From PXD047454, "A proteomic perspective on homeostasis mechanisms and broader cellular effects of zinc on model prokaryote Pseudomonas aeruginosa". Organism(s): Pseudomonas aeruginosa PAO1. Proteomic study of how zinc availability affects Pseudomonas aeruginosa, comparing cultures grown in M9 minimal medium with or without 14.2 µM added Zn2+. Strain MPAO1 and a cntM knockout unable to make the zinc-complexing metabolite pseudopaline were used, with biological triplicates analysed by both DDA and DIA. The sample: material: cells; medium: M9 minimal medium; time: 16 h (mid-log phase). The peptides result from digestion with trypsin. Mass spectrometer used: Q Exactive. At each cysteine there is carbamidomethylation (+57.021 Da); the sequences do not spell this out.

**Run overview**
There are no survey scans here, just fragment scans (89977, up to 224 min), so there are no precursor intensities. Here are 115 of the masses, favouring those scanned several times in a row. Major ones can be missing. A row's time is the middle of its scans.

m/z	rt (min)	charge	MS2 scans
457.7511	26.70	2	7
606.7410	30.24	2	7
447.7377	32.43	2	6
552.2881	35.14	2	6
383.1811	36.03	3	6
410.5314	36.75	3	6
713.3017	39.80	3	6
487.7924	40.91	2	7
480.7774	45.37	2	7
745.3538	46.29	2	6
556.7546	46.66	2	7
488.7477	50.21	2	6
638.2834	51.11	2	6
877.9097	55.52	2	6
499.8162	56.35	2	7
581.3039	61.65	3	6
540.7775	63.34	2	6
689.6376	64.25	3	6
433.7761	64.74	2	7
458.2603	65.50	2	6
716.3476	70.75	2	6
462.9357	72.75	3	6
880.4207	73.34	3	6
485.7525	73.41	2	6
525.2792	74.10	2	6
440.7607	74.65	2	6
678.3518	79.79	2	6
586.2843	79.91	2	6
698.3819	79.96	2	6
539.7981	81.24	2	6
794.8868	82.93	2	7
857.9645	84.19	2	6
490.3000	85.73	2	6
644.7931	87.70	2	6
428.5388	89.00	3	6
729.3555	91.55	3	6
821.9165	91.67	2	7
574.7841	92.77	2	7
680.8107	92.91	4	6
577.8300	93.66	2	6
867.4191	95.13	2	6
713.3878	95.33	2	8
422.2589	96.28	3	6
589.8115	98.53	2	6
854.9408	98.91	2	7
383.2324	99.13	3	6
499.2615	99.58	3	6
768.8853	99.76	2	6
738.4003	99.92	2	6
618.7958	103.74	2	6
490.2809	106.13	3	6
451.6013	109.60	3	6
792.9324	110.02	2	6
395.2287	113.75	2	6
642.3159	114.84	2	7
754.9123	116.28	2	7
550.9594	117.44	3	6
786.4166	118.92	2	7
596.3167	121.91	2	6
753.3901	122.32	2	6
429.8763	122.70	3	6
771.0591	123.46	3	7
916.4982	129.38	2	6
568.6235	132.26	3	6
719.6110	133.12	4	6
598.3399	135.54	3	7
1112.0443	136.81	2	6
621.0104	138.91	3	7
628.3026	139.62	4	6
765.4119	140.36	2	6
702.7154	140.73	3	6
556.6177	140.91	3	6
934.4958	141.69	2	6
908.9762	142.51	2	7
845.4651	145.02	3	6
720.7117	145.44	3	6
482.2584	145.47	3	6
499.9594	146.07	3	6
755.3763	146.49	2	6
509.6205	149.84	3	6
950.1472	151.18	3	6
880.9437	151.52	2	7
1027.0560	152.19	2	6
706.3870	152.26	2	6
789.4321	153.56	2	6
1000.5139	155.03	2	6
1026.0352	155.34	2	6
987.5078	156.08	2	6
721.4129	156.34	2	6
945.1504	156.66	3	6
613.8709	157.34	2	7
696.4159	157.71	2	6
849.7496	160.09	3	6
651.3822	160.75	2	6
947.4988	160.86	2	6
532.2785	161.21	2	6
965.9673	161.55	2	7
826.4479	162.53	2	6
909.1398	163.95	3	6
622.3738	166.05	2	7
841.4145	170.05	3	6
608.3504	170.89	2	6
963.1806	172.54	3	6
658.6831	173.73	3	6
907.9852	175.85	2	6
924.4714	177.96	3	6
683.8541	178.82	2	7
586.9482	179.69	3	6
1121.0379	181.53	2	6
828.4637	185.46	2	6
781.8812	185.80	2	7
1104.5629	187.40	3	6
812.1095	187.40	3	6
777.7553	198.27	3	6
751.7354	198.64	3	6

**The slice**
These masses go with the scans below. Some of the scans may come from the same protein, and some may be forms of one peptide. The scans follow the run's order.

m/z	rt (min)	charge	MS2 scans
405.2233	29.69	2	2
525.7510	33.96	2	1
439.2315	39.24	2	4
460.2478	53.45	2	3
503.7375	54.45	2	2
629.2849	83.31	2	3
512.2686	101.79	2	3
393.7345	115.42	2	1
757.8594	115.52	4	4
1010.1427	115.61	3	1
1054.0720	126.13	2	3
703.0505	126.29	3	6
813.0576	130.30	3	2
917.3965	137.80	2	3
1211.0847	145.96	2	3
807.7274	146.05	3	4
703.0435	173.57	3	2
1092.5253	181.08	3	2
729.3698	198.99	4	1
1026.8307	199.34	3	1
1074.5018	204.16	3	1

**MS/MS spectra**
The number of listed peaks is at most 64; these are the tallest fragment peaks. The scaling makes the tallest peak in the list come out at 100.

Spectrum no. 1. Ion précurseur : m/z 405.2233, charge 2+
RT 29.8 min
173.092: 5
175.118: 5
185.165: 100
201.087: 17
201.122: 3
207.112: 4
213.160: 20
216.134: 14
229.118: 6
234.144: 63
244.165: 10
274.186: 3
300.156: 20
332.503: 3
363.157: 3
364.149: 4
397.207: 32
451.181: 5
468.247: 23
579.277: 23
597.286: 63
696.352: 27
Call: LVEAYSK
Match confidence: 99%
Next best: none
Fragment ions: int(EA-28) = 173.09 | a2 = 185.17 | int(EA) = 201.09 | int(VE-28) = 201.12 | b2 = 213.16 | y2-18 = 216.13 | int(VE) = 229.12 | y2 = 234.14 | int(VEA) = 300.16 | int(EAY) = 364.15 | y3 = 397.21 | int(EAYS) = 451.18 | y4 = 468.25 | y5-18 = 579.28 | y5 = 597.29 | y6 = 696.35

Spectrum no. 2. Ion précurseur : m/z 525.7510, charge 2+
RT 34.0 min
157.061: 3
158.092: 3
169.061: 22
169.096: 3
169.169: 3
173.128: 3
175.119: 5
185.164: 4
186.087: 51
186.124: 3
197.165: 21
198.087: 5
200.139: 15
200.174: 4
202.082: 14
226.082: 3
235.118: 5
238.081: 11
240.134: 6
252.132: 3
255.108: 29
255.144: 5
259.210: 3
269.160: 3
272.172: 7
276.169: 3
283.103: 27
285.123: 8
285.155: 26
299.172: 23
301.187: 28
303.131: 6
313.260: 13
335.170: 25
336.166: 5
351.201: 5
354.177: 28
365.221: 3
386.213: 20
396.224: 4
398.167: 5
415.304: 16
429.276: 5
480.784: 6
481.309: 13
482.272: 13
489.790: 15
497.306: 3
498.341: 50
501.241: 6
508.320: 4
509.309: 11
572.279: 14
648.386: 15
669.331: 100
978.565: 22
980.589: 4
Call: [Gln->pyro-Glu]-QGGGVPADNPR
Match confidence: 99%
Next best: none
Fragment ions: y1-17 = 158.09 | b2 = 169.06 | y1 = 175.12 | a3 = 198.09 | b3 = 226.08 | a4 = 255.11 | y2-17 = 255.14 | y2 = 272.17 | b4 = 283.10 | y6^2 = 335.17 | y3 = 386.21 | int(PADN) = 398.17 | y4 = 501.24 | y5 = 572.28 | y6 = 669.33

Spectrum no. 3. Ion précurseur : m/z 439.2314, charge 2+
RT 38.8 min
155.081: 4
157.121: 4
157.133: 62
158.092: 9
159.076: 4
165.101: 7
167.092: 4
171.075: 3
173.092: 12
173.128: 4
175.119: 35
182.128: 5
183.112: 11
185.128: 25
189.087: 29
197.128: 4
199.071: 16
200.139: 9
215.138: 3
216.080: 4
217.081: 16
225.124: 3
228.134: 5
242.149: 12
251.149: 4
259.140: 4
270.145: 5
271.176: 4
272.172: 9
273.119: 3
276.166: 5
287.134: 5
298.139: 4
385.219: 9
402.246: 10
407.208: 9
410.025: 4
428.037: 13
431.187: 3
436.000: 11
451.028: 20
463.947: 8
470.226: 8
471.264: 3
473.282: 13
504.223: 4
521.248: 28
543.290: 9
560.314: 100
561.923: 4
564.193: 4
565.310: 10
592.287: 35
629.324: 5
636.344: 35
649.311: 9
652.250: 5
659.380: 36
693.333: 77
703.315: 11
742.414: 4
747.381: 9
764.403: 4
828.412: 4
Call: ALTANMTR
Match confidence: 99%
Next best: none
Fragment ions: a2 = 157.13 | y1-17 = 158.09 | y1 = 175.12 | b2 = 185.13 | y2-17 = 259.14 | y2 = 276.17 | int(TAN) = 287.13 | y3 = 407.21 | y4-17 = 504.22 | y4 = 521.25 | y5 = 592.29 | y6 = 693.33

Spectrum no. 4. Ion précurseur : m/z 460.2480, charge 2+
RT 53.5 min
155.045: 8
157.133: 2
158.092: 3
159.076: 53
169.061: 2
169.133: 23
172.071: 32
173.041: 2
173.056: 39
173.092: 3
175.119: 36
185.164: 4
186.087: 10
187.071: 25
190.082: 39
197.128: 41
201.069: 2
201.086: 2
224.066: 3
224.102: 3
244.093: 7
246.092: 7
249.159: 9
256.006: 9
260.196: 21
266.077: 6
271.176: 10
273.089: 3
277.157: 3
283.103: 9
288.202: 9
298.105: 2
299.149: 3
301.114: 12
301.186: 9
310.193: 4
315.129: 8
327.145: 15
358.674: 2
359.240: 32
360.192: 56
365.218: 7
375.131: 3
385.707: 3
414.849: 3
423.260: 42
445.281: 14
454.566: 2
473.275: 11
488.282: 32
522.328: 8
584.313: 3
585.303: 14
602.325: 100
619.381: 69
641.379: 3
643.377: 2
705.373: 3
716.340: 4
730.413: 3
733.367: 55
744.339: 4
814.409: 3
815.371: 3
Call: DGQPVYLK
Match confidence: 99%
Next best: none
Fragment ions: b2-18 = 155.05 | b2 = 173.06 | y2 = 260.20 | b3-18 = 283.10 | b3 = 301.11 | y5^2 = 310.19 | int(PVY) = 360.19 | y3 = 423.26 | int(PVYL) = 473.28 | y4 = 522.33 | y5 = 619.38 | y6-17 = 730.41
Another precursor seems to contribute: DAMNEALR, charge 2, m/z 460.22; its peaks: y1 = 175.12 | b2 = 187.07 | y2 = 288.20 | y3 = 359.24 | y4 = 488.28 | y5 = 602.33 | y6 = 733.37

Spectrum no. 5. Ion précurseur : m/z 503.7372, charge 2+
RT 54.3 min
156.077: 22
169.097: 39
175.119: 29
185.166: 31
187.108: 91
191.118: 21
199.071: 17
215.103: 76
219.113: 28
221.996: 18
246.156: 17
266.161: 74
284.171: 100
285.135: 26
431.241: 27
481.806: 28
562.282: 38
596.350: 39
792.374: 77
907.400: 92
Call: VDTEMFHK
Match confidence: 99%
Next best: none
Fragment ions: a2 = 187.11 | b2 = 215.10 | y2-18 = 266.16 | y2 = 284.17 | int(FH) = 285.14 | y3 = 431.24 | y4 = 562.28 | y6 = 792.37 | y7 = 907.40

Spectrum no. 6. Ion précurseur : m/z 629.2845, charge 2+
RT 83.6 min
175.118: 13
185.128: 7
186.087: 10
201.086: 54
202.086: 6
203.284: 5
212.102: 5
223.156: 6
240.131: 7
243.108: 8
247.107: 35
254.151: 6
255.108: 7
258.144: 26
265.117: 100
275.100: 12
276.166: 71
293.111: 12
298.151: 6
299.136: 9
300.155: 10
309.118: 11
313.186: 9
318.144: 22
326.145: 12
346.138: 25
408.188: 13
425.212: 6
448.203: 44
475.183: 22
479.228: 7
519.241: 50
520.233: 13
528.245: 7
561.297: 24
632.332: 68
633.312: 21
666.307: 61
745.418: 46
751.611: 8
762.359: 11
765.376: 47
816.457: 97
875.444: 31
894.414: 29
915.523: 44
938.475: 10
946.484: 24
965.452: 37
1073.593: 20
Call: EYAEVFAGDEK
Match confidence: 99%
Next best: none
Fragment ions: y2-18 = 258.14 | a2 = 265.12 | b2-18 = 275.10 | b2 = 293.11 | int(AEV) = 300.16 | b3-18 = 346.14 | y4 = 448.20 | b4-18 = 475.18 | y5 = 519.24 | y6 = 666.31 | y7 = 765.38 | y8 = 894.41 | y9 = 965.45
Another precursor seems to contribute: ANGTVAIAGIDTR, charge 2, m/z 629.84; its peaks: y1 = 175.12 | b2 = 186.09 | b3 = 243.11 | y2 = 276.17 | y5 = 561.30 | y6 = 632.33 | y7 = 745.42 | y8 = 816.46 | y9 = 915.52 | y11 = 1073.59

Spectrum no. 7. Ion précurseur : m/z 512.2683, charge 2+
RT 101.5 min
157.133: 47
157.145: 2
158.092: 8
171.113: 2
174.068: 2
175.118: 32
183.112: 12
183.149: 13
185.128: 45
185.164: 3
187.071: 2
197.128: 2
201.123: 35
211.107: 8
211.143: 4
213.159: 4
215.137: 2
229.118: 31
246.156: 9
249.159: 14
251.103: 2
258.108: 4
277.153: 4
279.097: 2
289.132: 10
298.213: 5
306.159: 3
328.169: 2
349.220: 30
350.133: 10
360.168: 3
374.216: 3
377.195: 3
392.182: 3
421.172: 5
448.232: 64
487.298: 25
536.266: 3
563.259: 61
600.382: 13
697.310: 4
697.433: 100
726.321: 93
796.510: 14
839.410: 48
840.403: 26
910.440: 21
Call: LAIYDAAMR
Match confidence: 99%
Next best: none
Fragment ions: a2 = 157.13 | y1-17 = 158.09 | y1 = 175.12 | b2 = 185.13 | int(DA) = 187.07 | int(IY-28) = 249.16 | int(YD-28) = 251.10 | int(DAA) = 258.11 | int(IY) = 277.15 | int(YD) = 279.10 | y2-17 = 289.13 | b3 = 298.21 | y2 = 306.16 | int(YDA) = 350.13 | y3-17 = 360.17 | y3 = 377.20 | int(IYD) = 392.18 | int(YDAA) = 421.17 | y4 = 448.23 | y5 = 563.26 | y6 = 726.32 | y7 = 839.41 | y8 = 910.44

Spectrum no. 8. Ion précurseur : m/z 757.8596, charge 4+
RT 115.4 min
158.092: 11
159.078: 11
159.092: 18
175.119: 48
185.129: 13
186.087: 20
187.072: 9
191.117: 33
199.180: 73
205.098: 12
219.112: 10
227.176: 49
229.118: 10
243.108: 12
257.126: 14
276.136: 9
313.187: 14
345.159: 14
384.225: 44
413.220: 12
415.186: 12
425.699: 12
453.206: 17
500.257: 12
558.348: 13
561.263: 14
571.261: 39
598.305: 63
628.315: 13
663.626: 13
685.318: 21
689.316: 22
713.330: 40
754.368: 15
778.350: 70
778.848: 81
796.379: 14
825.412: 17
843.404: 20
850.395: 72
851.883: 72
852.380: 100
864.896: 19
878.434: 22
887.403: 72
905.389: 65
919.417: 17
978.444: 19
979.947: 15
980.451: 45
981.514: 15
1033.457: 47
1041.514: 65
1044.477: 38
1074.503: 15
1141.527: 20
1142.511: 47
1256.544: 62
Call: LLSEGGGGTAVGANAAFGEIDYQHDGQTHR
Match confidence: 99%
Next best: none
Fragment ions: y1-17 = 158.09 | int(GT) = 159.08 | y1 = 175.12 | int(AN) = 186.09 | int(EG) = 187.07 | int(AF-28) = 191.12 | a2 = 199.18 | int(FG) = 205.10 | int(AF) = 219.11 | b2 = 227.18 | int(ID) = 229.12 | int(GAN) = 243.11 | int(ANA) = 257.13 | int(AFG) = 276.14 | y3 = 413.22 | int(GEID) = 415.19 | y7^2 = 425.70 | y9^2 = 571.26 | y5 = 598.31 | y11^2 = 685.32 | y6 = 713.33 | b9-18 = 754.37 | y13^2 = 778.35 | y13^2 iso1 = 778.85 | b10-18 = 825.41 | y7 = 850.40 | y14^2 = 851.88 | y14^2 iso1 = 852.38 | y15^2 = 887.40 | y8 = 978.44 | y17^2 = 979.95 | b12-18 = 981.51 | y9 = 1141.53 | y10 = 1256.54

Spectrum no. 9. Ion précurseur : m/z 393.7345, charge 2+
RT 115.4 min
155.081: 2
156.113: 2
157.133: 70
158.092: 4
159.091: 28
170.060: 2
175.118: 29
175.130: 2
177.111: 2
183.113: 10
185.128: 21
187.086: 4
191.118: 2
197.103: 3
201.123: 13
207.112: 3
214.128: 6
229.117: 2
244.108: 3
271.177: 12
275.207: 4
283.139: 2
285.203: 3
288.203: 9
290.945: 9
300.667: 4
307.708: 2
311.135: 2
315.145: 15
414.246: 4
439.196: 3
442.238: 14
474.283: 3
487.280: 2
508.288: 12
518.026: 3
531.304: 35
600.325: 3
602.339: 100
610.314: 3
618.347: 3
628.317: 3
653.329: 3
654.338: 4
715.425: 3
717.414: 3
Call: ALAGWLR
Match confidence: 99%
Next best: none
Fragment ions: a2 = 157.13 | y1-17 = 158.09 | imm(W) = 159.09 | y1 = 175.12 | b2 = 185.13 | int(GW) = 244.11 | y2-17 = 271.18 | y2 = 288.20 | int(AGW) = 315.15 | y3 = 474.28 | y4 = 531.30 | y5 = 602.34 | y6 = 715.43
Another precursor seems to contribute: GRVEWVEVDLDKK, charge 4, m/z 393.96; its peaks: b2 = 214.13 | y2 = 275.21 | b4 = 442.24 | y5 = 618.35 | b5 = 628.32 | y6 = 717.41

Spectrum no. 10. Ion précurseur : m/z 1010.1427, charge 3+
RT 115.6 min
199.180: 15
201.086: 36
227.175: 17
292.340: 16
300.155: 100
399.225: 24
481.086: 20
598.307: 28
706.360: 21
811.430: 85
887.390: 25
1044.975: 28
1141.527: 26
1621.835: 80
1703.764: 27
The same neutral mass as scan 8, in a different charge state and at about the same time. Shared peaks include that scan's b2, y5, y9 and y15^2.
Call: LLSEGGGGTAVGANAAFGEIDYQHDGQTHR
Match confidence: 60%
Next best: none
Fragment ions: a2 = 199.18 | b2 = 227.18 | int(GEI) = 300.16 | y5 = 598.31 | y15^2 = 887.39 | y9 = 1141.53

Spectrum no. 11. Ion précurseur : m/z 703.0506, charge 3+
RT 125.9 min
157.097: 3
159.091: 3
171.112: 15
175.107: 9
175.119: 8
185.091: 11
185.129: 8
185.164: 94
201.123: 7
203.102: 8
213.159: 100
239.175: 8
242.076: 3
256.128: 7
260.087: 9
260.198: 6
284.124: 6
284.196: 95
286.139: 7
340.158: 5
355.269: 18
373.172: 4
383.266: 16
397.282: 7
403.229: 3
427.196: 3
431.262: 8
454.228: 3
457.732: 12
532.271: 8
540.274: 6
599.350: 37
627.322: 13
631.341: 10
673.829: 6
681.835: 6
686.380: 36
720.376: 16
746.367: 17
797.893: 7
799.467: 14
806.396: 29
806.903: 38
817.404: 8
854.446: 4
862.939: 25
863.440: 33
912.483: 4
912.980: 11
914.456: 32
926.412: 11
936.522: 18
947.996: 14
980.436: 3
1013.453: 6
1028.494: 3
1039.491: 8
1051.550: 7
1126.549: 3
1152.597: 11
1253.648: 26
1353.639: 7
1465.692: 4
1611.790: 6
Call: VLAVLGDSVTTDHISPAGNIK
Match confidence: 99%
Next best: none
Fragment ions: int(SP-28) = 157.10 | int(AV) = 171.11 | int(SP) = 185.09 | int(LA) = 185.13 | a2 = 185.16 | int(VT) = 201.12 | b2 = 213.16 | int(GDS-18) = 242.08 | int(SPA) = 256.13 | int(GDS) = 260.09 | y2 = 260.20 | b3 = 284.20 | int(LGD) = 286.14 | int(PAGN) = 340.16 | a4 = 355.27 | int(LGDS) = 373.17 | b4 = 383.27 | int(LAVL) = 397.28 | y4 = 431.26 | y6 = 599.35 | y12^2 = 627.32 | y7 = 686.38 | y14^2 = 720.38 | y16-17^2 = 797.89 | y8 = 799.47 | y16^2 = 806.40 | y16^2 iso1 = 806.90 | y17^2 = 862.94 | y17^2 iso1 = 863.44 | y18^2 = 912.48 | y9 = 936.52 | y19^2 = 948.00 | y10 = 1051.55 | y11 = 1152.60 | y12 = 1253.65 | y16 = 1611.79
Another precursor seems to contribute: TTANGGKDWFNPADVEVER, charge 3, m/z 702.67; its peaks: y1 = 175.12 | b2 = 203.10 | y3 = 403.23 | y4 = 532.27 | y5 = 631.34 | y6 = 746.37 | y7 = 817.40 | y8 = 914.46 | y9 = 1028.49

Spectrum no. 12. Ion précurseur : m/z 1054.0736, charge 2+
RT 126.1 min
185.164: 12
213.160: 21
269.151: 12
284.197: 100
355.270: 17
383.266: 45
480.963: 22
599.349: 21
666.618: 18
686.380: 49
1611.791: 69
Same neutral mass as scan 11, in a different charge state and at about the same time. Shared peaks include that scan's b2, b3, b4, y6, y7 and y16.
Call: VLAVLGDSVTTDHISPAGNIK
Match confidence: 90%
Next best: none
Fragment ions: a2 = 185.16 | b2 = 213.16 | b3 = 284.20 | a4 = 355.27 | b4 = 383.27 | y6 = 599.35 | y7 = 686.38 | y16 = 1611.79

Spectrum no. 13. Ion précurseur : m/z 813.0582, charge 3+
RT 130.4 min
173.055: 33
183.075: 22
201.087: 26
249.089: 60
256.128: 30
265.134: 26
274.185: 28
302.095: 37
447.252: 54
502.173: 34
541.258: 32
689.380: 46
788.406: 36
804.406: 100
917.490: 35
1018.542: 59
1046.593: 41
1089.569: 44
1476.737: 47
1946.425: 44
Call: GDEAEVTM[Oxidation]IPSTTATLDLETAQK
Match confidence: 90%
Next best: none
Fragment ions: b2 = 173.06 | int(EA-18) = 183.08 | int(EA) = 201.09 | int(TM[Oxidation]) = 249.09 | b3 = 302.10 | y4 = 447.25 | b5 = 502.17 | y6 = 689.38 | y7 = 804.41 | y8 = 917.49 | y9 = 1018.54 | y10 = 1089.57

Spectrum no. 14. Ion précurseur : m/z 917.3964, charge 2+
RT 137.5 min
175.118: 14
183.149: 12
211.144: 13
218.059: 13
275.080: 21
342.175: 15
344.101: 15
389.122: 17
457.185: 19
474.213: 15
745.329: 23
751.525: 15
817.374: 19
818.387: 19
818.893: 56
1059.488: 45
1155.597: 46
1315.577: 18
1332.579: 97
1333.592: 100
Call: CGGNLGTDGSVAYMFER
Match confidence: 90%
Next best: none
Fragment ions: y1 = 175.12 | b2 = 218.06 | b3 = 275.08 | int(GGNL) = 342.18 | b4 = 389.12 | y5 = 745.33 | y9 = 1059.49 | y12 = 1332.58 | y12 iso1 = 1333.59

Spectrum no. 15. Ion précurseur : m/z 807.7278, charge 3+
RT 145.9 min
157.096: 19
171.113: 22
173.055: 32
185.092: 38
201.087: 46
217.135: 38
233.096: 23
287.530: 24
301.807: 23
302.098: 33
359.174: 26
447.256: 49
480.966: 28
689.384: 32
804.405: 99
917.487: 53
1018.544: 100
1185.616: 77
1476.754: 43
Compared with scan 13, the neutral mass is about 15.99 Da lighter. Recurring here: scan 13's b2, b3, y4, y6, y7, y8 and y9.
Call: GDEAEVTMIPSTTATLDLETAQK
Match confidence: 90%
Next best: none
Fragment ions: int(PS-28) = 157.10 | b2 = 173.06 | int(PS) = 185.09 | int(EA) = 201.09 | int(TM) = 233.10 | b3 = 302.10 | y4 = 447.26 | y6 = 689.38 | y7 = 804.41 | y8 = 917.49 | y9 = 1018.54

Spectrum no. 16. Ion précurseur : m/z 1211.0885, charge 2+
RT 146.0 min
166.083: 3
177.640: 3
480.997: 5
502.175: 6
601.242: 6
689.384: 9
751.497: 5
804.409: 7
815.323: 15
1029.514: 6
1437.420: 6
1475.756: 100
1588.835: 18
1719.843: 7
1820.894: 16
Against scan 13, this peptide measures about 15.99 Da lighter. Shared peaks include scan 13's b5, y6 and y7.
Call: GDEAEVTMIPSTTATLDLETAQK
Match confidence: 90%
Next best: none
Fragment ions: b5 = 502.18 | b6 = 601.24 | y6 = 689.38 | y7 = 804.41 | b8-18 = 815.32 | y14 = 1475.76 | y15 = 1588.84

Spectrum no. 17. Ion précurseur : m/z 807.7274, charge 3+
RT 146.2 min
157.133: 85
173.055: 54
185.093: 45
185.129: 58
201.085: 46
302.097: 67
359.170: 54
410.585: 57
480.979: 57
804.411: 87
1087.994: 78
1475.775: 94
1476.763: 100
Same precursor as scan 15 and at about the same time. Recurring here: that scan's b2, b3 and y7.
Call: GDEAEVTMIPSTTATLDLETAQK
Match confidence: 60%
Next best: none
Fragment ions: b2 = 173.06 | b3 = 302.10 | y7 = 804.41 | y14 = 1475.78

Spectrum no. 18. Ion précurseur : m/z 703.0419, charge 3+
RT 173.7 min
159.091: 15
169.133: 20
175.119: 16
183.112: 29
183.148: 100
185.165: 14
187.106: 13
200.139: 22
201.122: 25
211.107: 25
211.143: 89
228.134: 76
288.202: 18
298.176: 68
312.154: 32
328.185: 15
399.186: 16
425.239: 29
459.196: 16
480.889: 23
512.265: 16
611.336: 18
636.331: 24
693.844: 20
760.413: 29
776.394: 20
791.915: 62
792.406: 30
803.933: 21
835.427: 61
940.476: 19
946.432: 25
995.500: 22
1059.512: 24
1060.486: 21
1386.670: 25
Call: INPLSPVDLVIDHSVM[Oxidation]VDK
Match confidence: 90%
Next best: none
Fragment ions: a2 = 200.14 | b2-17 = 211.11 | b2 = 228.13 | int(PLS) = 298.18 | int(PVD) = 312.15 | int(VDL) = 328.19 | int(SPVD) = 399.19 | int(PVDL) = 425.24 | y11^2 = 636.33 | y12^2 = 693.84 | y14^2 = 791.92 | y15^2 = 835.43 | y8 = 946.43 | y9 = 1059.51 | y12 = 1386.67

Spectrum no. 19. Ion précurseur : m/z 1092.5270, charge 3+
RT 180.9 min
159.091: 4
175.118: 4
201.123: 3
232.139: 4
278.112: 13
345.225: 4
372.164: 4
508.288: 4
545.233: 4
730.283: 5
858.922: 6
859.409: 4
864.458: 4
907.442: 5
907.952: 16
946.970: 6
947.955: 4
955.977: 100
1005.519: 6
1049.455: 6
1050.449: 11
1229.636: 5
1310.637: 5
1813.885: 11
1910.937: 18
Call: WGQNAFDNFSVVPPGTGICHQVNLEYLGR
Match confidence: 90%
Next best: none
Fragment ions: imm(W) = 159.09 | y1 = 175.12 | y2 = 232.14 | y3 = 345.23 | b3 = 372.16 | y4 = 508.29 | y15^2 = 858.92 | y7 = 864.46 | y16^2 = 907.44 | y17-18^2 = 946.97 | y17^2 = 955.98 | y18^2 = 1005.52 | y16 = 1813.89 | y17 = 1910.94

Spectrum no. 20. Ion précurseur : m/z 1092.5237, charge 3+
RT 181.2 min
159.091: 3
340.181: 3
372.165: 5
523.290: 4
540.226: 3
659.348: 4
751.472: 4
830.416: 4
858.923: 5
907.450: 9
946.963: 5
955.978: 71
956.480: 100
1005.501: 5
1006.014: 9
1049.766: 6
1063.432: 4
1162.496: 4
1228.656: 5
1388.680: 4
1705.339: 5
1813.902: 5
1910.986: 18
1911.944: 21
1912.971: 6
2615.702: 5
The same precursor as scan 19 and at about the same time. Shared peaks include that scan's b3, y15^2, y16, y16^2, y17^2 and y18^2.
Call: WGQNAFDNFSVVPPGTGICHQVNLEYLGR
Match confidence: 90%
Next best: none
Fragment ions: imm(W) = 159.09 | b3 = 372.17 | int(PPGTGI) = 523.29 | b5-17 = 540.23 | y14^2 = 830.42 | y15^2 = 858.92 | y16^2 = 907.45 | y17-18^2 = 946.96 | y17^2 = 955.98 | y17^2 iso1 = 956.48 | y18^2 = 1005.50 | b9-17 = 1063.43 | y10 = 1228.66 | y11 = 1388.68 | y16 = 1813.90 | y17 = 1910.99

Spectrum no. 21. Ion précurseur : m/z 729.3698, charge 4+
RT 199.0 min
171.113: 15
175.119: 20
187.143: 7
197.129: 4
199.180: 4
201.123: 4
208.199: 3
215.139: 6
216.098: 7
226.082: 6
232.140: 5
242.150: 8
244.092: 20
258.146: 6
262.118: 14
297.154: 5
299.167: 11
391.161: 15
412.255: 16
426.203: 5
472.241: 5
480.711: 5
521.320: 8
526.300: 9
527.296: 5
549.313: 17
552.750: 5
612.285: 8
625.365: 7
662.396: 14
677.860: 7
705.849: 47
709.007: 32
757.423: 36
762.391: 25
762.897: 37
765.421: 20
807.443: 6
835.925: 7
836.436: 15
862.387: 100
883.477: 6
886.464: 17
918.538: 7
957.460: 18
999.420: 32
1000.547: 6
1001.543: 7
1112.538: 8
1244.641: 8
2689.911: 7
Call: VALQNVASAFNEFLGLQLHPSSTEEGR
Match confidence: 90%
Next best: none
Fragment ions: b2 = 171.11 | y1 = 175.12 | int(NE-28) = 216.10 | int(NE-18) = 226.08 | y2 = 232.14 | int(LQ) = 242.15 | int(NE) = 244.09 | int(VAS) = 258.15 | int(FN) = 262.12 | int(FNE) = 391.16 | b4 = 412.26 | b5 = 526.30 | y11-17^2 = 612.29 | b6 = 625.37 | y13^2 = 705.85 | y14^2 = 762.39 | y14^2 iso1 = 762.90 | b8-18 = 765.42 | y15^2 = 835.93 | y8 = 862.39 | y17^2 = 957.46 | b10 = 1001.54 | y10 = 1112.54 | b12 = 1244.64

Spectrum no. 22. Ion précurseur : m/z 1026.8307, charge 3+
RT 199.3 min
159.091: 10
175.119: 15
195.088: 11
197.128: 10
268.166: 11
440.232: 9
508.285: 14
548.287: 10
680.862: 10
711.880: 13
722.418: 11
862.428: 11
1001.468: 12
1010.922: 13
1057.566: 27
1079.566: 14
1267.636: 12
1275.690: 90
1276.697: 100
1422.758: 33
Call: ATIANMAPEYGATCGFFPVDEITLGYLR as its M+1 isotope
Match confidence: 60%
Next best: none
Fragment ions: y1 = 175.12 | int(PV) = 197.13 | b3-18 = 268.17 | y4 = 508.29 | y12^2 = 711.88 | y6 = 722.42 | y9 = 1079.57 | y11 = 1275.69 | y11 iso1 = 1276.70 | y12 = 1422.76

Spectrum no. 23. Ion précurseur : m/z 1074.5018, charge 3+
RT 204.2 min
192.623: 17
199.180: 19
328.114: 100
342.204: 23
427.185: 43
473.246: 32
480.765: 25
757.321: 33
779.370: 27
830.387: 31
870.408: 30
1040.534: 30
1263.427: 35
Call: LIDMLEDLDDVQNVYSNADIPDDVMAQLG
Match confidence: 60%
Next best: none
Fragment ions: a2 = 199.18 | int(PDD) = 328.11 | b3 = 342.20 | int(PDDV) = 427.19 | b4 = 473.25 | b7 = 830.39

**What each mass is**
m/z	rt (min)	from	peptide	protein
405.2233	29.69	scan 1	LVEAYSK	acnA
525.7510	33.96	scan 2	[Gln->pyro-Glu]-QGGGVPADNPR	pmpR
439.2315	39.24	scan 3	ALTANMTR	pmpR
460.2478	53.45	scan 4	DGQPVYLK	acnA
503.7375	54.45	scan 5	VDTEMFHK	acnA
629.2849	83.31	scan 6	EYAEVFAGDEK	acnA
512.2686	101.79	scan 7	LAIYDAAMR	acnA
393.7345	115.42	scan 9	ALAGWLR	acnA
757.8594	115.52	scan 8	LLSEGGGGTAVGANAAFGEIDYQHDGQTHR	acnA
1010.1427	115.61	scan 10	LLSEGGGGTAVGANAAFGEIDYQHDGQTHR (uncertain)	acnA, if the peptide is right
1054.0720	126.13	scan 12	VLAVLGDSVTTDHISPAGNIK	acnA
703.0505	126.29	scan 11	VLAVLGDSVTTDHISPAGNIK	acnA
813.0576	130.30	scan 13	GDEAEVTM[Oxidation]IPSTTATLDLETAQK	pmpR
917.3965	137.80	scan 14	CGGNLGTDGSVAYMFER	pmpR
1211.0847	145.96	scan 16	GDEAEVTMIPSTTATLDLETAQK	pmpR
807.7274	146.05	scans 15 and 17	GDEAEVTMIPSTTATLDLETAQK	pmpR
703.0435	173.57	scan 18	INPLSPVDLVIDHSVM[Oxidation]VDK	acnA
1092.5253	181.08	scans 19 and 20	WGQNAFDNFSVVPPGTGICHQVNLEYLGR	acnA
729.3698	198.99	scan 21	VALQNVASAFNEFLGLQLHPSSTEEGR	acnA
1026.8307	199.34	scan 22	ATIANMAPEYGATCGFFPVDEITLGYLR as its M+1 isotope (uncertain)	acnA, if the peptide is right
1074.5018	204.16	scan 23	LIDMLEDLDDVQNVYSNADIPDDVMAQLG (uncertain)	pmpR, if the peptide is right

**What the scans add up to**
- Scans 1, 4, 5, 6, 7, 8, 9, 11, 12, 18, 19, 20 and 21: 11 peptides of Aconitate hydratase A (acnA, Q9I3F5). These scans cover residues 65-71, 117-135, 162-190, 339-345, 384-440, 597-604, 620-638, 683-703 and 767-775 of its 910 residues. Scans 10 and 22 may belong here too.
- Scans 2, 3, 13, 14, 15 and 16: 4 peptides of Transcriptional regulatory protein PmpR (pmpR, Q51423). These scans cover residues 38-48, 56-63, 120-136 and 194-216 of its 248 residues. Scans 17 and 23 may belong here too.